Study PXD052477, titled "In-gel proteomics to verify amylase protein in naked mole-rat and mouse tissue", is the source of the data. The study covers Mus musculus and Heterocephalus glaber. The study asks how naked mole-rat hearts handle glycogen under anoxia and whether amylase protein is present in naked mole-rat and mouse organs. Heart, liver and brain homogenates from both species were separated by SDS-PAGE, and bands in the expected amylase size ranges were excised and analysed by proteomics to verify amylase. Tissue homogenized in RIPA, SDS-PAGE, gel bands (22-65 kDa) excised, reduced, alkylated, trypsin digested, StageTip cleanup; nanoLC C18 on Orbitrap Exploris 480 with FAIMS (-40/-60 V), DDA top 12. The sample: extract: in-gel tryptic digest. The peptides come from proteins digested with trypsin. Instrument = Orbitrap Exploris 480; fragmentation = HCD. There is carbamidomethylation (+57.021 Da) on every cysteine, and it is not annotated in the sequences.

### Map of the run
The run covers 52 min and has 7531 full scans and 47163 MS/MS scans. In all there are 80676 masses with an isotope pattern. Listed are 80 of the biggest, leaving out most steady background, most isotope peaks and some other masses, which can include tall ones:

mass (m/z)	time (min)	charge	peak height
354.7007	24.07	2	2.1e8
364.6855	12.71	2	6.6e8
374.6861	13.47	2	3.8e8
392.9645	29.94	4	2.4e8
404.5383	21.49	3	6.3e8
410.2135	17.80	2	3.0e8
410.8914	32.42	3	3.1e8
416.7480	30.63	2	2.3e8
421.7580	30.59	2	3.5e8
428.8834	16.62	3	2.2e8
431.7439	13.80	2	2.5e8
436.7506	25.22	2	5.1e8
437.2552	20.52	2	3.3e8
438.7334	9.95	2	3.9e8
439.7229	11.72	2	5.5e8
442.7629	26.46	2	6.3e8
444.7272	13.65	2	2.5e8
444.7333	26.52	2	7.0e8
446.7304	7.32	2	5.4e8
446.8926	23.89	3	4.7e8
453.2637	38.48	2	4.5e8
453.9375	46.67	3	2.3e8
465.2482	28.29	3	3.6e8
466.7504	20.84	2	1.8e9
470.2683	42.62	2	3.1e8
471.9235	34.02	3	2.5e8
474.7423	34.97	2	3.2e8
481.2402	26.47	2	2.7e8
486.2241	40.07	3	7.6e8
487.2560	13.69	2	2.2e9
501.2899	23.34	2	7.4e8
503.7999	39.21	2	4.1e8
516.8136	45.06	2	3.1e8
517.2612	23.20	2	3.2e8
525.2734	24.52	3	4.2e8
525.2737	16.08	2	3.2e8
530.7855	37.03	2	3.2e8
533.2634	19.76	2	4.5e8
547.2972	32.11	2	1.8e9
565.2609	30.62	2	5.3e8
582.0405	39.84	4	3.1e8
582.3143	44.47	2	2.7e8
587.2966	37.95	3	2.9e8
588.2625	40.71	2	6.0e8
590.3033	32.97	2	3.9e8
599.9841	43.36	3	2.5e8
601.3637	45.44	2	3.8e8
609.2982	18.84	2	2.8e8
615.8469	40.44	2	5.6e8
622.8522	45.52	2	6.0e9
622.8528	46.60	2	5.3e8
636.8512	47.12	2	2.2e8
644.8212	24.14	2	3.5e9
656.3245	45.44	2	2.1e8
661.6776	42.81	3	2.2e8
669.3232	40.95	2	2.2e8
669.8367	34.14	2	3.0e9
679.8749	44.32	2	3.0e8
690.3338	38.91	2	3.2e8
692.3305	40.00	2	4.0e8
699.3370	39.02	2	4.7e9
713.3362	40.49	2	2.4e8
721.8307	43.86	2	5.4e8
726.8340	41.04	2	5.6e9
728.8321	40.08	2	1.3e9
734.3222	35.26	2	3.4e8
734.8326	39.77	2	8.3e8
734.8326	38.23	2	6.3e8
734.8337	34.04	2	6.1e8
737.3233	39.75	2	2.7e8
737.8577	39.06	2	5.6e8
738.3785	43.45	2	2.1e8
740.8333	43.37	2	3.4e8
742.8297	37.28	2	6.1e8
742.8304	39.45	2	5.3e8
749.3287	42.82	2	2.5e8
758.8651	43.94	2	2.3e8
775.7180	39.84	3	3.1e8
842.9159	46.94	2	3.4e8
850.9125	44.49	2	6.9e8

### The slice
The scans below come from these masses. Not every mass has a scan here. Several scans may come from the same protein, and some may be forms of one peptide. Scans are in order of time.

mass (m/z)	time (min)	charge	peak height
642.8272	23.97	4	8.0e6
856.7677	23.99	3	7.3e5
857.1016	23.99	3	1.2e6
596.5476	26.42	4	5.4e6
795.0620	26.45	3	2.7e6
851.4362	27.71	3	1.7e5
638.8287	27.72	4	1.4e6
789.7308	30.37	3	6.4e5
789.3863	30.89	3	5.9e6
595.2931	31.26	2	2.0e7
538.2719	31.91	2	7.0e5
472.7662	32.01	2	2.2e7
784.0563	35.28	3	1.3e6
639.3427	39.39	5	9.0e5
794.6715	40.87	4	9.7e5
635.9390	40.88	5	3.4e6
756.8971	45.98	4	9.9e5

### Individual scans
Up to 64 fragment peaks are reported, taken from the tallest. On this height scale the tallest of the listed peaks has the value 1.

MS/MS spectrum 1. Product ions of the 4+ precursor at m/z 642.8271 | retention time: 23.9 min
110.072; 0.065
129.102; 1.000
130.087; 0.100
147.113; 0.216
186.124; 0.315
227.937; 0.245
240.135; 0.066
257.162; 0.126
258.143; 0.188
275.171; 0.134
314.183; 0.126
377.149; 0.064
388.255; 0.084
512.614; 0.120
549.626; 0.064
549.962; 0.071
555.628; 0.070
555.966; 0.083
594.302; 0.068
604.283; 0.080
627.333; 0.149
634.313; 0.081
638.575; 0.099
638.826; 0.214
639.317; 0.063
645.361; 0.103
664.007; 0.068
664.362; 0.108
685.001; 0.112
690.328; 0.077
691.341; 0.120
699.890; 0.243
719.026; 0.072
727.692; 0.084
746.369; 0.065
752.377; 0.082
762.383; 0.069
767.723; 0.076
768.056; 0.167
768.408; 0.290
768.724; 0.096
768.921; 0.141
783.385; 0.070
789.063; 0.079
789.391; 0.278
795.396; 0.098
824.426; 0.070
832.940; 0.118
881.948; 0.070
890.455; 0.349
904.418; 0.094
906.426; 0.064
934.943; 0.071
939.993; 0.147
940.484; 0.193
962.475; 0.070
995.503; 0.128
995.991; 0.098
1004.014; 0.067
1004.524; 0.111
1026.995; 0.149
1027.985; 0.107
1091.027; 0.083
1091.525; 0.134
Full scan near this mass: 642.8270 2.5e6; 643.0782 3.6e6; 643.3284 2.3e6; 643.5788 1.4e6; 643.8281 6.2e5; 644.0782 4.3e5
Possible identities: {"GKQTM(ox)QVDEHARPQTSLEQLQK": 0.99}
Labelled peaks:
110.072; 0.065 "Imm-H"
129.102; 1.000 "y1-H2O"
130.087; 0.100 "y1-NH3"
147.113; 0.216 "y1"
186.124; 0.315 "b2"
227.937; 0.245 "unknown"
240.135; 0.066 "unknown"
257.162; 0.126 "y2-H2O"
258.143; 0.188 "y2-NH3"
275.171; 0.134 "y2"
314.183; 0.126 "b3"
377.149; 0.064 "QTM(ox) internal"
388.255; 0.084 "y3"
512.614; 0.120 "y13+++"
549.626; 0.064 "unknown"
549.962; 0.071 "unknown"
555.628; 0.070 "y14+++"
555.966; 0.083 "y14+++ isotope"
594.302; 0.068 "unknown"
604.283; 0.080 "b16+++"
627.333; 0.149 "unknown"
634.313; 0.081 "unknown"
638.575; 0.099 "parent-NH3++++"
638.826; 0.214 "parent-NH3++++ isotope"
639.317; 0.063 "unknown"
645.361; 0.103 "y5"
664.007; 0.068 "unknown"
664.362; 0.108 "y11++"
685.001; 0.112 "b18+++"
690.328; 0.077 "b6"
691.341; 0.120 "unknown"
699.890; 0.243 "y12++"
719.026; 0.072 "unknown"
727.692; 0.084 "b19+++"
746.369; 0.065 "unknown"
752.377; 0.082 "y19+++"
762.383; 0.069 "unknown"
767.723; 0.076 "unknown"
768.056; 0.167 "unknown"
768.408; 0.290 "y13++"
768.724; 0.096 "unknown"
768.921; 0.141 "unknown"
783.385; 0.070 "unknown"
789.063; 0.079 "unknown"
789.391; 0.278 "b7"
795.396; 0.098 "unknown"
824.426; 0.070 "y14-NH3++"
832.940; 0.118 "y14++"
881.948; 0.070 "y15-NH3++"
890.455; 0.349 "y15++"
904.418; 0.094 "b8"
906.426; 0.064 "unknown"
934.943; 0.071 "unknown"
939.993; 0.147 "y16++"
940.484; 0.193 "unknown"
962.475; 0.070 "b17++"
995.503; 0.128 "y17-NH3++"
995.991; 0.098 "unknown"
1004.014; 0.067 "y17++"
1004.524; 0.111 "y17++ isotope"
1026.995; 0.149 "b18++"
1027.985; 0.107 "unknown"
1091.027; 0.083 "b19++"
1091.525; 0.134 "b19++ isotope"

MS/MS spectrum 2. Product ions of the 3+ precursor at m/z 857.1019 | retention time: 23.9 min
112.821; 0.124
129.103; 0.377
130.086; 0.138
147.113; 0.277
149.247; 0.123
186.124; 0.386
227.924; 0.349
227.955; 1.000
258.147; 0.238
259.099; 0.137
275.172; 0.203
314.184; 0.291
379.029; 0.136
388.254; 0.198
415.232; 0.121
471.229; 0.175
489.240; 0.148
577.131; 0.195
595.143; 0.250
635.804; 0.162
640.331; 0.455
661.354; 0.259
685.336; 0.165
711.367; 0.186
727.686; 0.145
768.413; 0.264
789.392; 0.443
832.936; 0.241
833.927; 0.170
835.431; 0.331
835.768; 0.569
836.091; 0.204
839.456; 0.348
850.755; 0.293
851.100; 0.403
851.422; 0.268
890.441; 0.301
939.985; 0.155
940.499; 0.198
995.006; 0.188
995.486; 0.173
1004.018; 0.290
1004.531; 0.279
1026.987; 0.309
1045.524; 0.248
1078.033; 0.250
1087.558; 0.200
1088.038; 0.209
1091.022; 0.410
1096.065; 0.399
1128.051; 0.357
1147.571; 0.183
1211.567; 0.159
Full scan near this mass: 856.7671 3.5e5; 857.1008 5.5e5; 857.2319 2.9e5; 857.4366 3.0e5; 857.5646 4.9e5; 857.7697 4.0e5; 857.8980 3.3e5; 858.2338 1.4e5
Possible identities: {"GKQTM(ox)QVDEHARPQTSLEQLQK picked at isotope +1": 0.99}
Labelled peaks:
112.821; 0.124 "unknown"
129.103; 0.377 "y1-H2O"
130.086; 0.138 "y1-NH3"
147.113; 0.277 "y1"
149.247; 0.123 "unknown"
186.124; 0.386 "b2"
227.924; 0.349 "unknown"
227.955; 1.000 "unknown"
258.147; 0.238 "y2-NH3"
259.099; 0.137 "unknown"
275.172; 0.203 "y2"
314.184; 0.291 "b3"
379.029; 0.136 "unknown"
388.254; 0.198 "y3"
415.232; 0.121 "b4"
471.229; 0.175 "unknown"
489.240; 0.148 "unknown"
577.131; 0.195 "unknown"
595.143; 0.250 "unknown"
635.804; 0.162 "unknown"
640.331; 0.455 "unknown"
661.354; 0.259 "unknown"
685.336; 0.165 "unknown"
711.367; 0.186 "unknown"
727.686; 0.145 "unknown"
768.413; 0.264 "y13++"
789.392; 0.443 "b7"
832.936; 0.241 "y14++"
833.927; 0.170 "unknown"
835.431; 0.331 "parent-CH4SO+++"
835.768; 0.569 "parent-CH4SO+++ isotope"
836.091; 0.204 "unknown"
839.456; 0.348 "unknown"
850.755; 0.293 "parent-H2O+++"
851.100; 0.403 "parent-NH3+++"
851.422; 0.268 "unknown"
890.441; 0.301 "y15++"
939.985; 0.155 "y16++"
940.499; 0.198 "unknown"
995.006; 0.188 "y17-H2O++"
995.486; 0.173 "y17-NH3++"
1004.018; 0.290 "y17++"
1004.531; 0.279 "unknown"
1026.987; 0.309 "b18++"
1045.524; 0.248 "unknown"
1078.033; 0.250 "unknown"
1087.558; 0.200 "unknown"
1088.038; 0.209 "unknown"
1091.022; 0.410 "b19++"
1096.065; 0.399 "y19-CH4SO++"
1128.051; 0.357 "y19++"
1147.571; 0.183 "b20++"
1211.567; 0.159 "unknown"

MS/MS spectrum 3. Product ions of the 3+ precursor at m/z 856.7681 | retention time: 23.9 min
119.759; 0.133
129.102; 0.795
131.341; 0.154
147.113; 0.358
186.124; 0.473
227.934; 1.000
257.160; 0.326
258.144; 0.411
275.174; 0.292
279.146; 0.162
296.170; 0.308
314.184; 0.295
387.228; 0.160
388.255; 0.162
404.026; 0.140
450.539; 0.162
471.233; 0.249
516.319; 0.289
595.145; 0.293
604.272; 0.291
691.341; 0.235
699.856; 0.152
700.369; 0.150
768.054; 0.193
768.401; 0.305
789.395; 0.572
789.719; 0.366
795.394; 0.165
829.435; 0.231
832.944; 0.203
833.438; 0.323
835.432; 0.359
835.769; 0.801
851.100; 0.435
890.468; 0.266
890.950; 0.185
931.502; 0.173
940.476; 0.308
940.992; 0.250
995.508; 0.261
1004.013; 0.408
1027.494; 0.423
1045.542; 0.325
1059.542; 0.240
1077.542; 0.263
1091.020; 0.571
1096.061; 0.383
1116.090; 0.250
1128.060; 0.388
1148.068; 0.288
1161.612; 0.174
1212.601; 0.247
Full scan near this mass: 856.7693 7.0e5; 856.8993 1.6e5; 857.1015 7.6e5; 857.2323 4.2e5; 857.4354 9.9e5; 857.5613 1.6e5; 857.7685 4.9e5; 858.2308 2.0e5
Same neutral mass as scan 1, at another charge and at about the same time. Shared peaks include scan 1's b7, b19++, y1, y2, y3, y14++, y15++ and y17++.
Possible identities: {"GKQTM(ox)QVDEHARPQTSLEQLQK": 0.90}
Labelled peaks:
119.759; 0.133 "unknown"
129.102; 0.795 "y1-H2O"
131.341; 0.154 "unknown"
147.113; 0.358 "y1"
186.124; 0.473 "b2"
227.934; 1.000 "unknown"
257.160; 0.326 "y2-H2O"
258.144; 0.411 "y2-NH3"
275.174; 0.292 "y2"
279.146; 0.162 "unknown"
296.170; 0.308 "b3-H2O"
314.184; 0.295 "b3"
387.228; 0.160 "unknown"
388.255; 0.162 "y3"
404.026; 0.140 "unknown"
450.539; 0.162 "unknown"
471.233; 0.249 "unknown"
516.319; 0.289 "y4"
595.145; 0.293 "unknown"
604.272; 0.291 "unknown"
691.341; 0.235 "unknown"
699.856; 0.152 "unknown"
700.369; 0.150 "unknown"
768.054; 0.193 "unknown"
768.401; 0.305 "unknown"
789.395; 0.572 "b7"
789.719; 0.366 "unknown"
795.394; 0.165 "unknown"
829.435; 0.231 "unknown"
832.944; 0.203 "y14++"
833.438; 0.323 "y14++ isotope"
835.432; 0.359 "parent-CH4SO+++"
835.769; 0.801 "parent-CH4SO+++ isotope"
851.100; 0.435 "parent-NH3+++"
890.468; 0.266 "y15++"
890.950; 0.185 "unknown"
931.502; 0.173 "unknown"
940.476; 0.308 "unknown"
940.992; 0.250 "unknown"
995.508; 0.261 "y17-NH3++"
1004.013; 0.408 "y17++"
1027.494; 0.423 "unknown"
1045.542; 0.325 "y18-CH4SO++"
1059.542; 0.240 "unknown"
1077.542; 0.263 "y18++"
1091.020; 0.571 "b19++"
1096.061; 0.383 "y19-CH4SO++"
1116.090; 0.250 "unknown"
1128.060; 0.388 "y19++"
1148.068; 0.288 "unknown"
1161.612; 0.174 "unknown"
1212.601; 0.247 "unknown"

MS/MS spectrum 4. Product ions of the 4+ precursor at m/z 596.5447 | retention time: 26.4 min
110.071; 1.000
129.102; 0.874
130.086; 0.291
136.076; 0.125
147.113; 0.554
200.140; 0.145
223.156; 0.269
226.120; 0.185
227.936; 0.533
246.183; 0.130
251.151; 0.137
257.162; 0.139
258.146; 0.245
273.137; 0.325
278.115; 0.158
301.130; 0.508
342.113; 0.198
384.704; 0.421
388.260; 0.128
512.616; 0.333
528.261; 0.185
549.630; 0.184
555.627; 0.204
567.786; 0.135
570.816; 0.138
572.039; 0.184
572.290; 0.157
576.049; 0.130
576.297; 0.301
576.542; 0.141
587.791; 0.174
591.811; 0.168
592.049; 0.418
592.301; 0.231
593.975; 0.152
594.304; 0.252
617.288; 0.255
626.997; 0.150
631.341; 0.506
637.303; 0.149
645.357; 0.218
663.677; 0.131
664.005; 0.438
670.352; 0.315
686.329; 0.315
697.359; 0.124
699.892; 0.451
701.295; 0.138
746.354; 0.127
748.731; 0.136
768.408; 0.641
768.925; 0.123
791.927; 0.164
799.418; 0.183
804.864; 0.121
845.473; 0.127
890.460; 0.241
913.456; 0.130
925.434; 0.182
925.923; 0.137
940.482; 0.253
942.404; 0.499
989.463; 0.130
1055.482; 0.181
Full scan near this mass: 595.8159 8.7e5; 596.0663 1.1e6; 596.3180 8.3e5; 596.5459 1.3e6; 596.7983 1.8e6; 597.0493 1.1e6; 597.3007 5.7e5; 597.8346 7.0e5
Compared with scan 1, the neutral mass is about 185.13 Da lighter. The peaks in common include scan 1's y1, y3, y5, y12++, y13++, y13+++, y14+++ and y15++.
Possible identities: {"QTM(ox)QVDEHARPQTSLEQLQK": 0.90}
Labelled peaks:
110.071; 1.000 "Imm-H"
129.102; 0.874 "y1-H2O"
130.086; 0.291 "y1-NH3"
136.076; 0.125 "unknown"
147.113; 0.554 "y1"
200.140; 0.145 "unknown"
223.156; 0.269 "unknown"
226.120; 0.185 "unknown"
227.936; 0.533 "unknown"
246.183; 0.130 "unknown"
251.151; 0.137 "unknown"
257.162; 0.139 "y2-H2O"
258.146; 0.245 "y2-NH3"
273.137; 0.325 "unknown"
278.115; 0.158 "unknown"
301.130; 0.508 "unknown"
342.113; 0.198 "unknown"
384.704; 0.421 "unknown"
388.260; 0.128 "y3"
512.616; 0.333 "y13+++"
528.261; 0.185 "unknown"
549.630; 0.184 "unknown"
555.627; 0.204 "y14+++"
567.786; 0.135 "unknown"
570.816; 0.138 "unknown"
572.039; 0.184 "unknown"
572.290; 0.157 "unknown"
576.049; 0.130 "unknown"
576.297; 0.301 "unknown"
576.542; 0.141 "unknown"
587.791; 0.174 "unknown"
591.811; 0.168 "unknown"
592.049; 0.418 "parent-H2O++++"
592.301; 0.231 "parent-NH3++++"
593.975; 0.152 "y15+++"
594.304; 0.252 "y15+++ isotope"
617.288; 0.255 "unknown"
626.997; 0.150 "y16+++"
631.341; 0.506 "unknown"
637.303; 0.149 "unknown"
645.357; 0.218 "y5"
663.677; 0.131 "unknown"
664.005; 0.438 "unknown"
670.352; 0.315 "unknown"
686.329; 0.315 "unknown"
697.359; 0.124 "unknown"
699.892; 0.451 "y12++"
701.295; 0.138 "b6-H2O"
746.354; 0.127 "b19+++"
748.731; 0.136 "unknown"
768.408; 0.641 "y13++"
768.925; 0.123 "unknown"
791.927; 0.164 "unknown"
799.418; 0.183 "unknown"
804.864; 0.121 "b14-NH3++"
845.473; 0.127 "y7"
890.460; 0.241 "y15++"
913.456; 0.130 "unknown"
925.434; 0.182 "b16-H2O++"
925.923; 0.137 "b16-NH3++"
940.482; 0.253 "unknown"
942.404; 0.499 "unknown"
989.463; 0.130 "b17-H2O++"
1055.482; 0.181 "unknown"
Probably co-isolated: HYGGLTGLNKAETAAKHGEAQVK, charge 4, m/z 595.82; its peaks: y2 at 246.183 | b2 at 301.130 | b5 at 528.261 | y6 at 631.341 | b7 at 686.329 | b8 at 799.418 | b9 at 913.456

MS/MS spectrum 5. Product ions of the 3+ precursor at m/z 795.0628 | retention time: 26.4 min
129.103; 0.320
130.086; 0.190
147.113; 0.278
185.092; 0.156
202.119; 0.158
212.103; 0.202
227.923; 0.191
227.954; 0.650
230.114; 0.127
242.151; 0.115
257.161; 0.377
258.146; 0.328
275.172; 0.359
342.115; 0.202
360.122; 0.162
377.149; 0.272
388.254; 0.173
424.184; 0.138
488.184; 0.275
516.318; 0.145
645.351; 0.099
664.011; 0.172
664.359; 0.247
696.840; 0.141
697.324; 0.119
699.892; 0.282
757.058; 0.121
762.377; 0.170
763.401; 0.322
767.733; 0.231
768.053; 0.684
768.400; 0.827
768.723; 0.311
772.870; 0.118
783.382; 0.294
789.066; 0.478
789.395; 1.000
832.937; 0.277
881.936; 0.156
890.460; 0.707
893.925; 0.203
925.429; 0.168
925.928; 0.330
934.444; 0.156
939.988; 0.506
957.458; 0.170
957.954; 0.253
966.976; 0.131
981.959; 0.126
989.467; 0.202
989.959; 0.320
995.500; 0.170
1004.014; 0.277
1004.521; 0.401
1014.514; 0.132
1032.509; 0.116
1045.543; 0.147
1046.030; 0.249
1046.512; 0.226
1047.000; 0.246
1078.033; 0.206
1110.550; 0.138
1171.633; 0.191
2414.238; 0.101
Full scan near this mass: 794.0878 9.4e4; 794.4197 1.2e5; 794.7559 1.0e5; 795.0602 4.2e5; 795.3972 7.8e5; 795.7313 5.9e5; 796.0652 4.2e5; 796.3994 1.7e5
Same neutral mass as scan 4, in a different charge state and at about the same time. The peaks in common include scan 4's y1, y3, y5, y12++ and y15++.
Possible identities: {"QTM(ox)QVDEHARPQTSLEQLQK": 0.99}
Labelled peaks:
129.103; 0.320 "y1-H2O"
130.086; 0.190 "y1-NH3"
147.113; 0.278 "y1"
185.092; 0.156 "unknown"
202.119; 0.158 "a2"
212.103; 0.202 "b2-H2O"
227.923; 0.191 "unknown"
227.954; 0.650 "unknown"
230.114; 0.127 "b2"
242.151; 0.115 "QL internal"
257.161; 0.377 "y2-H2O"
258.146; 0.328 "y2-NH3"
275.172; 0.359 "y2"
342.115; 0.202 "unknown"
360.122; 0.162 "b3-NH3"
377.149; 0.272 "b3"
388.254; 0.173 "y3"
424.184; 0.138 "unknown"
488.184; 0.275 "b4-NH3"
516.318; 0.145 "y4"
645.351; 0.099 "y5"
664.011; 0.172 "unknown"
664.359; 0.247 "y11++"
696.840; 0.141 "unknown"
697.324; 0.119 "unknown"
699.892; 0.282 "y12++"
757.058; 0.121 "unknown"
762.377; 0.170 "unknown"
763.401; 0.322 "unknown"
767.733; 0.231 "unknown"
768.053; 0.684 "unknown"
768.400; 0.827 "unknown"
768.723; 0.311 "unknown"
772.870; 0.118 "unknown"
783.382; 0.294 "unknown"
789.066; 0.478 "parent-H2O+++"
789.395; 1.000 "parent-NH3+++"
832.937; 0.277 "y14++"
881.936; 0.156 "y15-NH3++"
890.460; 0.707 "y15++"
893.925; 0.203 "unknown"
925.429; 0.168 "b16-H2O++"
925.928; 0.330 "b16-NH3++"
934.444; 0.156 "b16++"
939.988; 0.506 "y16++"
957.458; 0.170 "unknown"
957.954; 0.253 "unknown"
966.976; 0.131 "unknown"
981.959; 0.126 "unknown"
989.467; 0.202 "b17-H2O++"
989.959; 0.320 "b17-NH3++"
995.500; 0.170 "y17-NH3++"
1004.014; 0.277 "y17++"
1004.521; 0.401 "y17++ isotope"
1014.514; 0.132 "unknown"
1032.509; 0.116 "unknown"
1045.543; 0.147 "unknown"
1046.030; 0.249 "unknown"
1046.512; 0.226 "b18-NH3++"
1047.000; 0.246 "unknown"
1078.033; 0.206 "unknown"
1110.550; 0.138 "unknown"
1171.633; 0.191 "y10"
2414.238; 0.101 "unknown"

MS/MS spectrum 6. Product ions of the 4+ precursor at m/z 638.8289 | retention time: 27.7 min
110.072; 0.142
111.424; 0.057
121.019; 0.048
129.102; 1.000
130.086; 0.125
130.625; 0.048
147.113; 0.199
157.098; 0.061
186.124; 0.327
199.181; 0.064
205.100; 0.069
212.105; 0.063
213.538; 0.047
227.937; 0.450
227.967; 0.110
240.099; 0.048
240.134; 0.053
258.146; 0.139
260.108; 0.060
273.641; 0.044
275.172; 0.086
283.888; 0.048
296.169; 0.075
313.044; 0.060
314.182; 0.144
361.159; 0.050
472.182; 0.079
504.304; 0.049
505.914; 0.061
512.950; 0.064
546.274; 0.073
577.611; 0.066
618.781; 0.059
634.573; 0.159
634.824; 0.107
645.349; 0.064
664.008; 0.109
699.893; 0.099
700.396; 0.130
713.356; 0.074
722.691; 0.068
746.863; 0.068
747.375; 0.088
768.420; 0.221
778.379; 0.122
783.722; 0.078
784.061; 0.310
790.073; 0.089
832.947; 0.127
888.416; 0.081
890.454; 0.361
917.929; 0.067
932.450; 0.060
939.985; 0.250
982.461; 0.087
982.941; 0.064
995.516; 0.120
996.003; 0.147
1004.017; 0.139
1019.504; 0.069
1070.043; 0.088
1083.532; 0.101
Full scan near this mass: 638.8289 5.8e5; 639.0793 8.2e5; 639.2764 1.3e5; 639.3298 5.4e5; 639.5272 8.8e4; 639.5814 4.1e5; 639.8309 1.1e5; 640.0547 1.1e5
Relative to scan 1, the neutral mass is about 15.99 Da lighter. Recurring here: scan 1's y2, y5, y12++, y13++, y14++, y15++, y16++ and y17++. Shifted by that mass: that scan's b8 to 888.416.
Possible identities: {"GKQTMQVDEHARPQTSLEQLQK": 0.99}
Labelled peaks:
110.072; 0.142 "Imm-H"
111.424; 0.057 "unknown"
121.019; 0.048 "unknown"
129.102; 1.000 "y1-H2O"
130.086; 0.125 "y1-NH3"
130.625; 0.048 "unknown"
147.113; 0.199 "y1"
157.098; 0.061 "unknown"
186.124; 0.327 "b2"
199.181; 0.064 "unknown"
205.100; 0.069 "unknown"
212.105; 0.063 "unknown"
213.538; 0.047 "unknown"
227.937; 0.450 "unknown"
227.967; 0.110 "unknown"
240.099; 0.048 "unknown"
240.134; 0.053 "unknown"
258.146; 0.139 "y2-NH3"
260.108; 0.060 "MQ internal"
273.641; 0.044 "b5++"
275.172; 0.086 "y2"
283.888; 0.048 "unknown"
296.169; 0.075 "b3-H2O"
313.044; 0.060 "unknown"
314.182; 0.144 "b3"
361.159; 0.050 "unknown"
472.182; 0.079 "unknown"
504.304; 0.049 "unknown"
505.914; 0.061 "unknown"
512.950; 0.064 "unknown"
546.274; 0.073 "b5"
577.611; 0.066 "unknown"
618.781; 0.059 "unknown"
634.573; 0.159 "parent-NH3++++"
634.824; 0.107 "parent-NH3++++ isotope"
645.349; 0.064 "y5"
664.008; 0.109 "unknown"
699.893; 0.099 "y12++"
700.396; 0.130 "y12++ isotope"
713.356; 0.074 "y18+++"
722.691; 0.068 "unknown"
746.863; 0.068 "unknown"
747.375; 0.088 "unknown"
768.420; 0.221 "y13++"
778.379; 0.122 "unknown"
783.722; 0.078 "unknown"
784.061; 0.310 "unknown"
790.073; 0.089 "unknown"
832.947; 0.127 "y14++"
888.416; 0.081 "b8"
890.454; 0.361 "y15++"
917.929; 0.067 "unknown"
932.450; 0.060 "unknown"
939.985; 0.250 "y16++"
982.461; 0.087 "unknown"
982.941; 0.064 "unknown"
995.516; 0.120 "y17-NH3++"
996.003; 0.147 "unknown"
1004.017; 0.139 "y17++"
1019.504; 0.069 "unknown"
1070.043; 0.088 "unknown"
1083.532; 0.101 "unknown"

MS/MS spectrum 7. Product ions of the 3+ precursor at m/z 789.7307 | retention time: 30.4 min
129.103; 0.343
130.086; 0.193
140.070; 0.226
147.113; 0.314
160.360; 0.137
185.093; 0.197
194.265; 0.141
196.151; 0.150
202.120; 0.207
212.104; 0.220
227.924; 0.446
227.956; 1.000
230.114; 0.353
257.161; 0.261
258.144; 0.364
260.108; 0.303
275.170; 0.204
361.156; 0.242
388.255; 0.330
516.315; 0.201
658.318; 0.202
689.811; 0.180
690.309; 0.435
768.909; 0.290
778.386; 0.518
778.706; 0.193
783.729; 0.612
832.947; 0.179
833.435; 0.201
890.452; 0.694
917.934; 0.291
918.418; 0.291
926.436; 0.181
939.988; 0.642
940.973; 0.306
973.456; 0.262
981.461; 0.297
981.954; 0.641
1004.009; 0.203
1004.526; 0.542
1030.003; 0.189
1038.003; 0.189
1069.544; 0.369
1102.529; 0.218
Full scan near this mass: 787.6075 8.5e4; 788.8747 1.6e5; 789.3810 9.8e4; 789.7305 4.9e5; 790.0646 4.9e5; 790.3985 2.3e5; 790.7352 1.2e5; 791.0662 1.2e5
Against scan 4, this peptide measures about 15.98 Da lighter. The peaks in common include scan 4's y1, y3 and y15++.
Possible identities: {"QTMQVDEHARPQTSLEQLQK": 0.90}
Labelled peaks:
129.103; 0.343 "y1-H2O"
130.086; 0.193 "y1-NH3"
140.070; 0.226 "unknown"
147.113; 0.314 "y1"
160.360; 0.137 "unknown"
185.093; 0.197 "unknown"
194.265; 0.141 "unknown"
196.151; 0.150 "unknown"
202.120; 0.207 "a2"
212.104; 0.220 "b2-H2O"
227.924; 0.446 "unknown"
227.956; 1.000 "unknown"
230.114; 0.353 "b2"
257.161; 0.261 "y2-H2O"
258.144; 0.364 "y2-NH3"
260.108; 0.303 "MQ internal"
275.170; 0.204 "y2"
361.156; 0.242 "b3"
388.255; 0.330 "y3"
516.315; 0.201 "y4"
658.318; 0.202 "unknown"
689.811; 0.180 "unknown"
690.309; 0.435 "unknown"
768.909; 0.290 "unknown"
778.386; 0.518 "unknown"
778.706; 0.193 "unknown"
783.729; 0.612 "parent-H2O+++"
832.947; 0.179 "y14++"
833.435; 0.201 "unknown"
890.452; 0.694 "y15++"
917.934; 0.291 "b16-NH3++"
918.418; 0.291 "unknown"
926.436; 0.181 "b16++"
939.988; 0.642 "y16++"
940.973; 0.306 "unknown"
973.456; 0.262 "unknown"
981.461; 0.297 "b17-H2O++"
981.954; 0.641 "b17-NH3++"
1004.009; 0.203 "y17++"
1004.526; 0.542 "unknown"
1030.003; 0.189 "unknown"
1038.003; 0.189 "b18-H2O++"
1069.544; 0.369 "y18++"
1102.529; 0.218 "b19-NH3++"

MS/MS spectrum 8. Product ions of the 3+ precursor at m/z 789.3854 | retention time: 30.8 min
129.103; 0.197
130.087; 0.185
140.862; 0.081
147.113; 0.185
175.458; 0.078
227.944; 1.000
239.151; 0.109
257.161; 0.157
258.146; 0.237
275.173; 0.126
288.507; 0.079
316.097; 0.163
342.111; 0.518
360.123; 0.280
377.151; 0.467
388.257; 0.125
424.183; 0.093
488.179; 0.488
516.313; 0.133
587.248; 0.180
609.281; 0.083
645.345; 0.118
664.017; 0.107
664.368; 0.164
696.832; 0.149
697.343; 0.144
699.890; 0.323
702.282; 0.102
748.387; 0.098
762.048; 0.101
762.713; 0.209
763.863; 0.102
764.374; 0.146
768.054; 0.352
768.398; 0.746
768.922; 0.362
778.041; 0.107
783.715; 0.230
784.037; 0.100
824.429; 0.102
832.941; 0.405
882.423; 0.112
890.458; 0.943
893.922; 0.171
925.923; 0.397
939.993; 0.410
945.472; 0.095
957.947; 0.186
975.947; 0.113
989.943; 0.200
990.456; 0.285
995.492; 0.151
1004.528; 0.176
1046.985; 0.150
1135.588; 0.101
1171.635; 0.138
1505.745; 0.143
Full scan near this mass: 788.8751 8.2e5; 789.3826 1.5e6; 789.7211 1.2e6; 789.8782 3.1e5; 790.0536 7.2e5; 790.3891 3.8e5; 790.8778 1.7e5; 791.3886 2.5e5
Against scan 4, this peptide measures about 17.02 Da lighter. Shared peaks include scan 4's y1, y3, y5, y12++ and y15++.
Possible identities: {"(pyro)-QTM(ox)QVDEHARPQTSLEQLQK": 0.99}
Labelled peaks:
129.103; 0.197 "y1-H2O"
130.087; 0.185 "y1-NH3"
140.862; 0.081 "unknown"
147.113; 0.185 "y1"
175.458; 0.078 "unknown"
227.944; 1.000 "unknown"
239.151; 0.109 "unknown"
257.161; 0.157 "y2-H2O"
258.146; 0.237 "y2-NH3"
275.173; 0.126 "y2"
288.507; 0.079 "unknown"
316.097; 0.163 "unknown"
342.111; 0.518 "b3-H2O"
360.123; 0.280 "b3"
377.151; 0.467 "TM(ox)Q internal"
388.257; 0.125 "y3"
424.183; 0.093 "b4-CH4SO"
488.179; 0.488 "b4"
516.313; 0.133 "y4"
587.248; 0.180 "b5"
609.281; 0.083 "unknown"
645.345; 0.118 "y5"
664.017; 0.107 "unknown"
664.368; 0.164 "y11++"
696.832; 0.149 "unknown"
697.343; 0.144 "unknown"
699.890; 0.323 "y12++"
702.282; 0.102 "b6"
748.387; 0.098 "unknown"
762.048; 0.101 "unknown"
762.713; 0.209 "unknown"
763.863; 0.102 "unknown"
764.374; 0.146 "unknown"
768.054; 0.352 "parent-CH4SO+++"
768.398; 0.746 "unknown"
768.922; 0.362 "unknown"
778.041; 0.107 "unknown"
783.715; 0.230 "parent-NH3+++"
784.037; 0.100 "unknown"
824.429; 0.102 "y14-NH3++"
832.941; 0.405 "y14++"
882.423; 0.112 "unknown"
890.458; 0.943 "y15++"
893.922; 0.171 "unknown"
925.923; 0.397 "b16++"
939.993; 0.410 "y16++"
945.472; 0.095 "unknown"
957.947; 0.186 "unknown"
975.947; 0.113 "unknown"
989.943; 0.200 "b17++"
990.456; 0.285 "unknown"
995.492; 0.151 "y17-NH3++"
1004.528; 0.176 "unknown"
1046.985; 0.150 "unknown"
1135.588; 0.101 "unknown"
1171.635; 0.138 "y10"
1505.745; 0.143 "unknown"

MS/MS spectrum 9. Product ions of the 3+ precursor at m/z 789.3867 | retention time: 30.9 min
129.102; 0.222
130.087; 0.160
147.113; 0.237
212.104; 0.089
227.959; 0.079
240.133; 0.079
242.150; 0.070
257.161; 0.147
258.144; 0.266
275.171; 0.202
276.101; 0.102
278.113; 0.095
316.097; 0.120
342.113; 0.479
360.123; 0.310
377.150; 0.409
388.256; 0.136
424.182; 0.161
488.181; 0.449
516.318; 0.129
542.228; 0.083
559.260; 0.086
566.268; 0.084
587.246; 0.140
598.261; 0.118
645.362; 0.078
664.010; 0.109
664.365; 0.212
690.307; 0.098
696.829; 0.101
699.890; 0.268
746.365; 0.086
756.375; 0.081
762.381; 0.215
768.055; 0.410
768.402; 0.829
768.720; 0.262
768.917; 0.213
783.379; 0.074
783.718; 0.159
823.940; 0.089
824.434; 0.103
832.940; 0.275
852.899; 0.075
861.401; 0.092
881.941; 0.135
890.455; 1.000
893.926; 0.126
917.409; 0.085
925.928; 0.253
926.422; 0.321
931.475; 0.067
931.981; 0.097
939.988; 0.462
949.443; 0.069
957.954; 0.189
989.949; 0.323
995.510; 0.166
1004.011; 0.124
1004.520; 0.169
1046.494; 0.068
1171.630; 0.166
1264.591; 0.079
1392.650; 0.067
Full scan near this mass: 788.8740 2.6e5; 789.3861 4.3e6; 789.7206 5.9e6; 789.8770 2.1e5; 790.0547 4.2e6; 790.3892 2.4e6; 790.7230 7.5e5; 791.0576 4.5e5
The same precursor as scan 8 and at about the same time. Recurring here: that scan's y3, y4, y10, y11++, y12++, y14++, y15++ and y16++.
Possible identities: {"(pyro)-QTM(ox)QVDEHARPQTSLEQLQK": 0.99}
Labelled peaks:
129.102; 0.222 "y1-H2O"
130.087; 0.160 "y1-NH3"
147.113; 0.237 "y1"
212.104; 0.089 "unknown"
227.959; 0.079 "unknown"
240.133; 0.079 "unknown"
242.150; 0.070 "QL internal"
257.161; 0.147 "y2-H2O"
258.144; 0.266 "y2-NH3"
275.171; 0.202 "y2"
276.101; 0.102 "M(ox)Q internal"
278.113; 0.095 "unknown"
316.097; 0.120 "unknown"
342.113; 0.479 "b3-H2O"
360.123; 0.310 "b3"
377.150; 0.409 "TM(ox)Q internal"
388.256; 0.136 "y3"
424.182; 0.161 "b4-CH4SO"
488.181; 0.449 "b4"
516.318; 0.129 "y4"
542.228; 0.083 "unknown"
559.260; 0.086 "unknown"
566.268; 0.084 "unknown"
587.246; 0.140 "b5"
598.261; 0.118 "b10++"
645.362; 0.078 "y5"
664.010; 0.109 "unknown"
664.365; 0.212 "y11++"
690.307; 0.098 "unknown"
696.829; 0.101 "unknown"
699.890; 0.268 "y12++"
746.365; 0.086 "unknown"
756.375; 0.081 "unknown"
762.381; 0.215 "unknown"
768.055; 0.410 "parent-CH4SO+++"
768.402; 0.829 "unknown"
768.720; 0.262 "unknown"
768.917; 0.213 "unknown"
783.379; 0.074 "parent-H2O+++"
783.718; 0.159 "parent-NH3+++"
823.940; 0.089 "y14-H2O++"
824.434; 0.103 "y14-NH3++"
832.940; 0.275 "y14++"
852.899; 0.075 "unknown"
861.401; 0.092 "b15++"
881.941; 0.135 "y15-NH3++"
890.455; 1.000 "y15++"
893.926; 0.126 "unknown"
917.409; 0.085 "b16-NH3++"
925.928; 0.253 "b16++"
926.422; 0.321 "b16++ isotope"
931.475; 0.067 "y16-NH3++"
931.981; 0.097 "y16-NH3++ isotope"
939.988; 0.462 "y16++"
949.443; 0.069 "unknown"
957.954; 0.189 "unknown"
989.949; 0.323 "b17++"
995.510; 0.166 "y17-NH3++"
1004.011; 0.124 "y17++"
1004.520; 0.169 "y17++ isotope"
1046.494; 0.068 "b18++"
1171.630; 0.166 "y10"
1264.591; 0.079 "unknown"
1392.650; 0.067 "unknown"

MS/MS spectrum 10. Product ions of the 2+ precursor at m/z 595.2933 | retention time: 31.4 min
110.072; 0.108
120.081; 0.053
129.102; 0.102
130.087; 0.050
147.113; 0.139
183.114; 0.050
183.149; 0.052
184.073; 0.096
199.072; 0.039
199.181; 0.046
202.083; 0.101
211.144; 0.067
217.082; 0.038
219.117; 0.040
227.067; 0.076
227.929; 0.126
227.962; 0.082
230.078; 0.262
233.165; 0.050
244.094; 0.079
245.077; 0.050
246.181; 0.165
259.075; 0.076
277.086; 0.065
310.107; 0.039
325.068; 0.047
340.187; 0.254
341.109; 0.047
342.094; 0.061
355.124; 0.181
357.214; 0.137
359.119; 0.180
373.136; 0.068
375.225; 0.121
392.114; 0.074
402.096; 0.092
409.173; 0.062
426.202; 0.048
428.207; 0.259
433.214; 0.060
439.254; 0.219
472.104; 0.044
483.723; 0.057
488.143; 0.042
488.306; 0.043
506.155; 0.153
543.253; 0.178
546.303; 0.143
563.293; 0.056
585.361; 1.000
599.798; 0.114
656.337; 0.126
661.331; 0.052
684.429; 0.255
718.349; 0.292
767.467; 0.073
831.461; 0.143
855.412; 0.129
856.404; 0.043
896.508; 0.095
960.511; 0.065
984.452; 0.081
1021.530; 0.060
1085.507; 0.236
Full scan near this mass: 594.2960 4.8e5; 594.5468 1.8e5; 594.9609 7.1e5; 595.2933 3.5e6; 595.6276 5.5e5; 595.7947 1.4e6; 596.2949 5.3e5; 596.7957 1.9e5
Possible identities: {"NDEM(ox)VPIEVK": 0.99}
Labelled peaks:
110.072; 0.108 "unknown"
120.081; 0.053 "unknown"
129.102; 0.102 "y1-H2O"
130.087; 0.050 "y1-NH3"
147.113; 0.139 "y1"
183.114; 0.050 "unknown"
183.149; 0.052 "unknown"
184.073; 0.096 "unknown"
199.072; 0.039 "unknown"
199.181; 0.046 "unknown"
202.083; 0.101 "a2"
211.144; 0.067 "unknown"
217.082; 0.038 "unknown"
219.117; 0.040 "unknown"
227.067; 0.076 "unknown"
227.929; 0.126 "unknown"
227.962; 0.082 "unknown"
230.078; 0.262 "b2"
233.165; 0.050 "unknown"
244.094; 0.079 "unknown"
245.077; 0.050 "unknown"
246.181; 0.165 "y2"
259.075; 0.076 "unknown"
277.086; 0.065 "unknown"
310.107; 0.039 "unknown"
325.068; 0.047 "unknown"
340.187; 0.254 "PIE internal"
341.109; 0.047 "b3-H2O"
342.094; 0.061 "b3-NH3"
355.124; 0.181 "unknown"
357.214; 0.137 "y3-H2O"
359.119; 0.180 "b3"
373.136; 0.068 "unknown"
375.225; 0.121 "y3"
392.114; 0.074 "DEM(ox) internal"
402.096; 0.092 "unknown"
409.173; 0.062 "unknown"
426.202; 0.048 "unknown"
428.207; 0.259 "unknown"
433.214; 0.060 "unknown"
439.254; 0.219 "VPIE internal"
472.104; 0.044 "unknown"
483.723; 0.057 "unknown"
488.143; 0.042 "b4-H2O"
488.306; 0.043 "y4"
506.155; 0.153 "b4"
543.253; 0.178 "unknown"
546.303; 0.143 "unknown"
563.293; 0.056 "parent-CH4SO++"
585.361; 1.000 "y5"
599.798; 0.114 "unknown"
656.337; 0.126 "unknown"
661.331; 0.052 "unknown"
684.429; 0.255 "y6"
718.349; 0.292 "unknown"
767.467; 0.073 "y7-CH4SO"
831.461; 0.143 "y7"
855.412; 0.129 "unknown"
856.404; 0.043 "unknown"
896.508; 0.095 "y8-CH4SO"
960.511; 0.065 "y8"
984.452; 0.081 "unknown"
1021.530; 0.060 "unknown"
1085.507; 0.236 "unknown"

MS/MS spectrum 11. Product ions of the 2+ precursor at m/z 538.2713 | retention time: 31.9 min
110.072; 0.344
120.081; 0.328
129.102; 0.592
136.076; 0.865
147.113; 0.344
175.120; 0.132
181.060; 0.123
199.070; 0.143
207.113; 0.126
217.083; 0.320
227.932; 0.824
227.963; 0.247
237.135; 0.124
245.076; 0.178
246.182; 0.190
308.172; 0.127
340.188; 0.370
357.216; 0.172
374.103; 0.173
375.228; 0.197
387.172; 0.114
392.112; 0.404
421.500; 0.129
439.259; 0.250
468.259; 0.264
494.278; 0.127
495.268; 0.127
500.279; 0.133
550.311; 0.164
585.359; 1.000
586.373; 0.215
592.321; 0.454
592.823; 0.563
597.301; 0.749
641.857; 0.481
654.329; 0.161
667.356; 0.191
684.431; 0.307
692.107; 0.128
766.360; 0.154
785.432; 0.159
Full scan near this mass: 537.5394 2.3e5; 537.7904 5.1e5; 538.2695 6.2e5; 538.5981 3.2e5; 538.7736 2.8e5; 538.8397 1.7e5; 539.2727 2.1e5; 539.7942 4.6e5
Against scan 10, the neutral mass is about 114.04 Da lighter. Shared peaks include that scan's y1, y2, y3, y5 and y6. Moved by the same mass: scan 10's b3 to 245.076 (b2 here), b4 to 392.112 (b3 here).
Possible identities: {"DEM(ox)VPIEVK": 0.99}
Labelled peaks:
110.072; 0.344 "unknown"
120.081; 0.328 "unknown"
129.102; 0.592 "y1-H2O"
136.076; 0.865 "unknown"
147.113; 0.344 "y1"
175.120; 0.132 "unknown"
181.060; 0.123 "unknown"
199.070; 0.143 "unknown"
207.113; 0.126 "unknown"
217.083; 0.320 "a2"
227.932; 0.824 "unknown"
227.963; 0.247 "unknown"
237.135; 0.124 "unknown"
245.076; 0.178 "b2"
246.182; 0.190 "y2"
308.172; 0.127 "unknown"
340.188; 0.370 "PIE internal"
357.216; 0.172 "y3-H2O"
374.103; 0.173 "b3-H2O"
375.228; 0.197 "y3"
387.172; 0.114 "unknown"
392.112; 0.404 "b3"
421.500; 0.129 "unknown"
439.259; 0.250 "VPIE internal"
468.259; 0.264 "unknown"
494.278; 0.127 "unknown"
495.268; 0.127 "unknown"
500.279; 0.133 "unknown"
550.311; 0.164 "unknown"
585.359; 1.000 "y5"
586.373; 0.215 "unknown"
592.321; 0.454 "unknown"
592.823; 0.563 "unknown"
597.301; 0.749 "unknown"
641.857; 0.481 "unknown"
654.329; 0.161 "unknown"
667.356; 0.191 "unknown"
684.431; 0.307 "y6"
692.107; 0.128 "unknown"
766.360; 0.154 "b7-CH4SO"
785.432; 0.159 "unknown"

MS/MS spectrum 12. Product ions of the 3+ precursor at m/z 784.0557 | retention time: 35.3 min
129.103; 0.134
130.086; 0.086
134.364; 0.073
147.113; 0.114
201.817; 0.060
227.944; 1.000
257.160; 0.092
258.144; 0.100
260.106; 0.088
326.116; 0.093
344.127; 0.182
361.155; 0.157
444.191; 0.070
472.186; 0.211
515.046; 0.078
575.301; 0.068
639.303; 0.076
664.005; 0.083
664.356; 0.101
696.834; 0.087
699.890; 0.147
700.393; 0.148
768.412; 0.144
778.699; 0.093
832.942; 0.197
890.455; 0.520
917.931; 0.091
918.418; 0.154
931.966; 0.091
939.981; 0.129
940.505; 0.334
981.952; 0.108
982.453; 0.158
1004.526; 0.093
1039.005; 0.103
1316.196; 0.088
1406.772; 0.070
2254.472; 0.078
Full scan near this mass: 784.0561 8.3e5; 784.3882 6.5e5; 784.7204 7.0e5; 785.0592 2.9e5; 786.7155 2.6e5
Compared with scan 8, the neutral mass is about 15.99 Da lighter. The peaks in common include that scan's y1, y12++, y14++, y15++ and y16++. Shifted by that mass, divided by the ion's charge: scan 8's b3 to 344.127, b4 to 472.186, b16++ to 917.931, b17++ to 981.952.
Possible identities: {"(pyro)-QTMQVDEHARPQTSLEQLQK": 0.90}
Labelled peaks:
129.103; 0.134 "y1-H2O"
130.086; 0.086 "y1-NH3"
134.364; 0.073 "unknown"
147.113; 0.114 "y1"
201.817; 0.060 "unknown"
227.944; 1.000 "unknown"
257.160; 0.092 "y2-H2O"
258.144; 0.100 "y2-NH3"
260.106; 0.088 "unknown"
326.116; 0.093 "b3-H2O"
344.127; 0.182 "b3"
361.155; 0.157 "TMQ internal"
444.191; 0.070 "a4"
472.186; 0.211 "b4"
515.046; 0.078 "unknown"
575.301; 0.068 "unknown"
639.303; 0.076 "unknown"
664.005; 0.083 "unknown"
664.356; 0.101 "unknown"
696.834; 0.087 "unknown"
699.890; 0.147 "y12++"
700.393; 0.148 "y12++ isotope"
768.412; 0.144 "y13++"
778.699; 0.093 "unknown"
832.942; 0.197 "y14++"
890.455; 0.520 "y15++"
917.931; 0.091 "b16++"
918.418; 0.154 "unknown"
931.966; 0.091 "unknown"
939.981; 0.129 "y16++"
940.505; 0.334 "unknown"
981.952; 0.108 "b17++"
982.453; 0.158 "b17++ isotope"
1004.526; 0.093 "unknown"
1039.005; 0.103 "unknown"
1316.196; 0.088 "unknown"
1406.772; 0.070 "unknown"
2254.472; 0.078 "unknown"

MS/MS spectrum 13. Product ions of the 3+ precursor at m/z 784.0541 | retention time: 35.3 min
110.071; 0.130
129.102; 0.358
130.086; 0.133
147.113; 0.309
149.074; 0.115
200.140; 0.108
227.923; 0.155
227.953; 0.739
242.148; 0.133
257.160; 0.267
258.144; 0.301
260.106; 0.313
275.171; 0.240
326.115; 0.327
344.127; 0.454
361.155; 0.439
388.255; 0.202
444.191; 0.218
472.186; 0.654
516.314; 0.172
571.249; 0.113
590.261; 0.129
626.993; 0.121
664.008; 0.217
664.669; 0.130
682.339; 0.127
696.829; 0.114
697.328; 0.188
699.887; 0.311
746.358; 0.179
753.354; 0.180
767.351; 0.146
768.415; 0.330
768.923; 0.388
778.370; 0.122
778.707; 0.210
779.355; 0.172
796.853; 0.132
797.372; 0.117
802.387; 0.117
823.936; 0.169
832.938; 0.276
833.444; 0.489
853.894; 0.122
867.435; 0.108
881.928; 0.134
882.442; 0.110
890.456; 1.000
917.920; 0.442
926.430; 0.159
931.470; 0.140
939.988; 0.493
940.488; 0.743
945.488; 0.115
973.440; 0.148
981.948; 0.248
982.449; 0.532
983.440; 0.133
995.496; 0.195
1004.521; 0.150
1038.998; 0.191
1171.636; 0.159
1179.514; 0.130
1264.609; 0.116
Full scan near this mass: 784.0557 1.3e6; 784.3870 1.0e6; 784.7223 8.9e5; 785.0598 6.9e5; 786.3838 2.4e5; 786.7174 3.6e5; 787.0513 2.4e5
The same precursor as scan 12 and at about the same time. Recurring here: that scan's b16++, b17++, y1, y12++, y13++, y14++, y15++ and y16++.
Possible identities: {"(pyro)-QTMQVDEHARPQTSLEQLQK": 0.99}
Labelled peaks:
110.071; 0.130 "Imm-H"
129.102; 0.358 "y1-H2O"
130.086; 0.133 "y1-NH3"
147.113; 0.309 "y1"
149.074; 0.115 "unknown"
200.140; 0.108 "unknown"
227.923; 0.155 "unknown"
227.953; 0.739 "unknown"
242.148; 0.133 "QL internal"
257.160; 0.267 "y2-H2O"
258.144; 0.301 "y2-NH3"
260.106; 0.313 "MQ internal"
275.171; 0.240 "y2"
326.115; 0.327 "b3-H2O"
344.127; 0.454 "b3"
361.155; 0.439 "TMQ internal"
388.255; 0.202 "y3"
444.191; 0.218 "a4"
472.186; 0.654 "b4"
516.314; 0.172 "y4"
571.249; 0.113 "b5"
590.261; 0.129 "b10++"
626.993; 0.121 "unknown"
664.008; 0.217 "unknown"
664.669; 0.130 "unknown"
682.339; 0.127 "unknown"
696.829; 0.114 "unknown"
697.328; 0.188 "unknown"
699.887; 0.311 "y12++"
746.358; 0.179 "unknown"
753.354; 0.180 "b13++"
767.351; 0.146 "unknown"
768.415; 0.330 "y13++"
768.923; 0.388 "y13++ isotope"
778.370; 0.122 "parent-NH3+++"
778.707; 0.210 "parent-NH3+++ isotope"
779.355; 0.172 "unknown"
796.853; 0.132 "b14++"
797.372; 0.117 "unknown"
802.387; 0.117 "unknown"
823.936; 0.169 "y14-H2O++"
832.938; 0.276 "y14++"
833.444; 0.489 "y14++ isotope"
853.894; 0.122 "unknown"
867.435; 0.108 "unknown"
881.928; 0.134 "y15-NH3++"
882.442; 0.110 "unknown"
890.456; 1.000 "y15++"
917.920; 0.442 "b16++"
926.430; 0.159 "unknown"
931.470; 0.140 "y16-NH3++"
939.988; 0.493 "y16++"
940.488; 0.743 "y16++ isotope"
945.488; 0.115 "unknown"
973.440; 0.148 "b17-NH3++"
981.948; 0.248 "b17++"
982.449; 0.532 "b17++ isotope"
983.440; 0.133 "unknown"
995.496; 0.195 "y17-NH3++"
1004.521; 0.150 "unknown"
1038.998; 0.191 "unknown"
1171.636; 0.159 "y10"
1179.514; 0.130 "b10"
1264.609; 0.116 "unknown"

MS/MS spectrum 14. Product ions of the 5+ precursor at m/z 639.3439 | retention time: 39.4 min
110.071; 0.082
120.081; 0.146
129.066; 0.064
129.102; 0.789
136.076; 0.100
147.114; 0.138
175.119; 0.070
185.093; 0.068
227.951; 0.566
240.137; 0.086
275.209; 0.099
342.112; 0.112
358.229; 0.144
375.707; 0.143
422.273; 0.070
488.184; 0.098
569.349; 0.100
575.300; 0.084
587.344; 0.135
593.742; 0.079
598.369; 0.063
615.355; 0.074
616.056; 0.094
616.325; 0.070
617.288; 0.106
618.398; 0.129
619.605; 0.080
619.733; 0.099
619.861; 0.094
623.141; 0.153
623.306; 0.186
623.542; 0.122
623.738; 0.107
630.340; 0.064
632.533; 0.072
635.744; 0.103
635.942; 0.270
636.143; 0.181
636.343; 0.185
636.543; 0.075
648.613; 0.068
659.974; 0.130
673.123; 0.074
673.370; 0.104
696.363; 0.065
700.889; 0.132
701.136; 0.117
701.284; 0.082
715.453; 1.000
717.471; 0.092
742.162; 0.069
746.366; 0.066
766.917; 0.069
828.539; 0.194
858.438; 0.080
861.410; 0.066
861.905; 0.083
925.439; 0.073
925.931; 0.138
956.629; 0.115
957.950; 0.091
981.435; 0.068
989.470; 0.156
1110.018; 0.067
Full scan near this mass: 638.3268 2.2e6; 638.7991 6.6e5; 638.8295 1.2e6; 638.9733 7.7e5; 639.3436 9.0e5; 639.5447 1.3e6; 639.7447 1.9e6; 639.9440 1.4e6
Possible identities: {"QTM(ox)QVDEHARPQTSLEQLQKLPPVFKK": 0.90}
Labelled peaks:
110.071; 0.082 "Imm-H"
120.081; 0.146 "Imm-F"
129.066; 0.064 "unknown"
129.102; 0.789 "y1-H2O"
136.076; 0.100 "unknown"
147.114; 0.138 "y1"
175.119; 0.070 "unknown"
185.093; 0.068 "unknown"
227.951; 0.566 "unknown"
240.137; 0.086 "unknown"
275.209; 0.099 "y2"
342.112; 0.112 "unknown"
358.229; 0.144 "y6++"
375.707; 0.143 "unknown"
422.273; 0.070 "y3"
488.184; 0.098 "b4-NH3"
569.349; 0.100 "PPVFK internal"
575.300; 0.084 "unknown"
587.344; 0.135 "unknown"
593.742; 0.079 "unknown"
598.369; 0.063 "unknown"
615.355; 0.074 "unknown"
616.056; 0.094 "unknown"
616.325; 0.070 "unknown"
617.288; 0.106 "unknown"
618.398; 0.129 "y5"
619.605; 0.080 "unknown"
619.733; 0.099 "unknown"
619.861; 0.094 "unknown"
623.141; 0.153 "unknown"
623.306; 0.186 "unknown"
623.542; 0.122 "unknown"
623.738; 0.107 "unknown"
630.340; 0.064 "unknown"
632.533; 0.072 "unknown"
635.744; 0.103 "parent-H2O^5"
635.942; 0.270 "parent-NH3^5"
636.143; 0.181 "parent-NH3^5 isotope"
636.343; 0.185 "parent-NH3^5 2nd isotope"
636.543; 0.075 "parent-NH3^5 3rd isotope"
648.613; 0.068 "unknown"
659.974; 0.130 "unknown"
673.123; 0.074 "unknown"
673.370; 0.104 "unknown"
696.363; 0.065 "unknown"
700.889; 0.132 "unknown"
701.136; 0.117 "unknown"
701.284; 0.082 "b6-H2O"
715.453; 1.000 "y6"
717.471; 0.092 "unknown"
742.162; 0.069 "unknown"
746.366; 0.066 "b19+++"
766.917; 0.069 "unknown"
828.539; 0.194 "y7"
858.438; 0.080 "unknown"
861.410; 0.066 "b15-NH3++"
861.905; 0.083 "b15-NH3++ isotope"
925.439; 0.073 "b16-H2O++"
925.931; 0.138 "b16-NH3++"
956.629; 0.115 "y8"
957.950; 0.091 "unknown"
981.435; 0.068 "unknown"
989.470; 0.156 "b17-H2O++"
1110.018; 0.067 "b19-H2O++"

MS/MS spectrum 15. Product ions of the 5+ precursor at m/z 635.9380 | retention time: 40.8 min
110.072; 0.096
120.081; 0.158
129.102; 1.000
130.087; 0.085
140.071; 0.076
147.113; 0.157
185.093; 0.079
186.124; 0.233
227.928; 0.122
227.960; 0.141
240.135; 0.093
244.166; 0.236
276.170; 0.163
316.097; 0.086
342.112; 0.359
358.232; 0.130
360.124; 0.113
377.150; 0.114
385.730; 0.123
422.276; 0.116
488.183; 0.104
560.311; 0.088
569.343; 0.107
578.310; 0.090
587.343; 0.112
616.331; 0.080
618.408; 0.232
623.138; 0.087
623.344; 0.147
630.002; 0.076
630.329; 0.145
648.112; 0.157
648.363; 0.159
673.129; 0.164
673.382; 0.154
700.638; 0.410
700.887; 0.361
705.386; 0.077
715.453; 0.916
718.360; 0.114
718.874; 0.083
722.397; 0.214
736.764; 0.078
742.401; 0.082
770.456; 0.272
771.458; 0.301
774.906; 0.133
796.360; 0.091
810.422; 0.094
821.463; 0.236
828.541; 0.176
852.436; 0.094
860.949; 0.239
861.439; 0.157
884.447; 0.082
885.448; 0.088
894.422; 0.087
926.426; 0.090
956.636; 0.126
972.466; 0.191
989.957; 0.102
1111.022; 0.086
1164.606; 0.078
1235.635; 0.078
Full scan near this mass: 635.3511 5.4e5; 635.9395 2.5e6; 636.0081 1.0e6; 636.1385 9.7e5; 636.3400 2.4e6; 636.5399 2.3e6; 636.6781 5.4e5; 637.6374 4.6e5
Against scan 14, the neutral mass is about 17.03 Da lighter. Shared peaks include that scan's y1, y3, y5, y6, y6++, y7 and y8.
Possible identities: {"(pyro)-QTM(ox)QVDEHARPQTSLEQLQKLPPVFKK": 0.90}
Labelled peaks:
110.072; 0.096 "Imm-H"
120.081; 0.158 "Imm-F"
129.102; 1.000 "y1-H2O"
130.087; 0.085 "y1-NH3"
140.071; 0.076 "unknown"
147.113; 0.157 "y1"
185.093; 0.079 "a2"
186.124; 0.233 "unknown"
227.928; 0.122 "unknown"
227.960; 0.141 "unknown"
240.135; 0.093 "unknown"
244.166; 0.236 "unknown"
276.170; 0.163 "unknown"
316.097; 0.086 "unknown"
342.112; 0.359 "b3-H2O"
358.232; 0.130 "y6++"
360.124; 0.113 "b3"
377.150; 0.114 "TM(ox)Q internal"
385.730; 0.123 "unknown"
422.276; 0.116 "y3"
488.183; 0.104 "b4"
560.311; 0.088 "unknown"
569.343; 0.107 "PPVFK internal"
578.310; 0.090 "unknown"
587.343; 0.112 "unknown"
616.331; 0.080 "unknown"
618.408; 0.232 "y5"
623.138; 0.087 "parent-CH4SO^5"
623.344; 0.147 "parent-CH4SO^5 isotope"
630.002; 0.076 "unknown"
630.329; 0.145 "unknown"
648.112; 0.157 "unknown"
648.363; 0.159 "unknown"
673.129; 0.164 "unknown"
673.382; 0.154 "unknown"
700.638; 0.410 "unknown"
700.887; 0.361 "unknown"
705.386; 0.077 "unknown"
715.453; 0.916 "y6"
718.360; 0.114 "unknown"
718.874; 0.083 "unknown"
722.397; 0.214 "unknown"
736.764; 0.078 "y19+++"
742.401; 0.082 "unknown"
770.456; 0.272 "unknown"
771.458; 0.301 "unknown"
774.906; 0.133 "unknown"
796.360; 0.091 "unknown"
810.422; 0.094 "unknown"
821.463; 0.236 "unknown"
828.541; 0.176 "y7"
852.436; 0.094 "unknown"
860.949; 0.239 "unknown"
861.439; 0.157 "unknown"
884.447; 0.082 "unknown"
885.448; 0.088 "unknown"
894.422; 0.087 "unknown"
926.426; 0.090 "unknown"
956.636; 0.126 "y8"
972.466; 0.191 "unknown"
989.957; 0.102 "b17++"
1111.022; 0.086 "unknown"
1164.606; 0.078 "unknown"
1235.635; 0.078 "unknown"
Probably co-isolated: GKTALEAADDIVNNHLPK, charge 3, m/z 636.01; its peaks: b2 at 186.124 | y2 at 244.166 | y6 at 722.397 | y7 at 821.463 | b10 at 972.466 | y10 at 1164.606 | y11 at 1235.635

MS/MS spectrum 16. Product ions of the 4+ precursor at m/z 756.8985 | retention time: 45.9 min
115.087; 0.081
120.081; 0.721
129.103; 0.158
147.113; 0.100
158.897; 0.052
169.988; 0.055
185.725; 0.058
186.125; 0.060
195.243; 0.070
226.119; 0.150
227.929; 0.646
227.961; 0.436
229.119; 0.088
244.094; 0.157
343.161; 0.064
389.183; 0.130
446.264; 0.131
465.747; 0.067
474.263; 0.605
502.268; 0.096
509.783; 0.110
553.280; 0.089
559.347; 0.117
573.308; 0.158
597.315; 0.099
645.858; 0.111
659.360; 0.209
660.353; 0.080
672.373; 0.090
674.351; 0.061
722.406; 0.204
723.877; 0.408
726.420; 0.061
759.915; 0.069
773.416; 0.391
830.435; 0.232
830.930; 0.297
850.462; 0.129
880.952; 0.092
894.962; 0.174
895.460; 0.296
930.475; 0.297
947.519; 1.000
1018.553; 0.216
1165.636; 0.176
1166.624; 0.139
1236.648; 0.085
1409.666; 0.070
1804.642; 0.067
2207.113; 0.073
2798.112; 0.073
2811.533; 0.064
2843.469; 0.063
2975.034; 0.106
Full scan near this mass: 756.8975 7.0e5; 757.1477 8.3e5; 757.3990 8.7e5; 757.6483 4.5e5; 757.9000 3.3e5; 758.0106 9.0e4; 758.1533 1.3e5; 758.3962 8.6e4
Possible identities: {"KTGLSLKDM(ox)DLVEVNEAFAPQYLAVEK": 0.99}
Labelled peaks:
115.087; 0.081 "unknown"
120.081; 0.721 "Imm-F"
129.103; 0.158 "y1-H2O"
147.113; 0.100 "y1"
158.897; 0.052 "unknown"
169.988; 0.055 "unknown"
185.725; 0.058 "unknown"
186.125; 0.060 "unknown"
195.243; 0.070 "unknown"
226.119; 0.150 "PQ internal"
227.929; 0.646 "unknown"
227.961; 0.436 "unknown"
229.119; 0.088 "DL internal"
244.094; 0.157 "NE internal"
343.161; 0.064 "EVN internal"
389.183; 0.130 "PQY internal"
446.264; 0.131 "y4"
465.747; 0.067 "y8-NH3++"
474.263; 0.605 "y8++"
502.268; 0.096 "PQYL internal"
509.783; 0.110 "y9++"
553.280; 0.089 "b10++"
559.347; 0.117 "y5"
573.308; 0.158 "PQYLA internal"
597.315; 0.099 "unknown"
645.858; 0.111 "unknown"
659.360; 0.209 "b12++"
660.353; 0.080 "unknown"
672.373; 0.090 "PQYLAV internal"
674.351; 0.061 "y12-H2O++"
722.406; 0.204 "y6"
723.877; 0.408 "b13++"
726.420; 0.061 "unknown"
759.915; 0.069 "unknown"
773.416; 0.391 "b14++"
830.435; 0.232 "b15++"
830.930; 0.297 "b15++ isotope"
850.462; 0.129 "y7"
880.952; 0.092 "unknown"
894.962; 0.174 "b16++"
895.460; 0.296 "y16-NH3++"
930.475; 0.297 "b17++"
947.519; 1.000 "y8"
1018.553; 0.216 "y9"
1165.636; 0.176 "y10"
1166.624; 0.139 "unknown"
1236.648; 0.085 "y11"
1409.666; 0.070 "unknown"
1804.642; 0.067 "unknown"
2207.113; 0.073 "unknown"
2798.112; 0.073 "unknown"
2811.533; 0.064 "unknown"
2843.469; 0.063 "unknown"
2975.034; 0.106 "unknown"

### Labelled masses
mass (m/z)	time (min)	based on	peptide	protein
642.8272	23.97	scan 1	GKQTM(ox)QVDEHARPQTSLEQLQK	ACAA2
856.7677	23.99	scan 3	GKQTM(ox)QVDEHARPQTSLEQLQK	ACAA2
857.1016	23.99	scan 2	GKQTM(ox)QVDEHARPQTSLEQLQK picked at isotope +1	ACAA2
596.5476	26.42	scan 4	QTM(ox)QVDEHARPQTSLEQLQK	ACAA2
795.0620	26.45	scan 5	QTM(ox)QVDEHARPQTSLEQLQK	ACAA2
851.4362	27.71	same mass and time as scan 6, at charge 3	GKQTMQVDEHARPQTSLEQLQK	ACAA2
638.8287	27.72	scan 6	GKQTMQVDEHARPQTSLEQLQK	ACAA2
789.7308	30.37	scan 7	QTMQVDEHARPQTSLEQLQK	ACAA2
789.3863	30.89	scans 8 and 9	(pyro)-QTM(ox)QVDEHARPQTSLEQLQK	ACAA2
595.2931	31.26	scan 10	NDEM(ox)VPIEVK	ACAA2
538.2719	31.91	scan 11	DEM(ox)VPIEVK	ACAA2
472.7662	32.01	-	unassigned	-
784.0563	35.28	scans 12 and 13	(pyro)-QTMQVDEHARPQTSLEQLQK	ACAA2
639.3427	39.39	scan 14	QTM(ox)QVDEHARPQTSLEQLQKLPPVFKK	ACAA2
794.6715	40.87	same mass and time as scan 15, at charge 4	(pyro)-QTM(ox)QVDEHARPQTSLEQLQKLPPVFKK	ACAA2
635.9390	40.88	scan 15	(pyro)-QTM(ox)QVDEHARPQTSLEQLQKLPPVFKK	ACAA2
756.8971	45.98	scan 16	KTGLSLKDM(ox)DLVEVNEAFAPQYLAVEK	ACAA2

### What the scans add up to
- Scans 1, 2, 3, 4, 5, 6, 7, 8, 9, 10, 11, 12, 13, 14, 15 and 16: 6 peptides of 3-ketoacyl-CoA thiolase, mitochondrial (ACAA2, A0A0P6IXK2, Heterocephalus glaber). These scans cover residues 200-209, 213-241 and 306-332 of its 397 residues.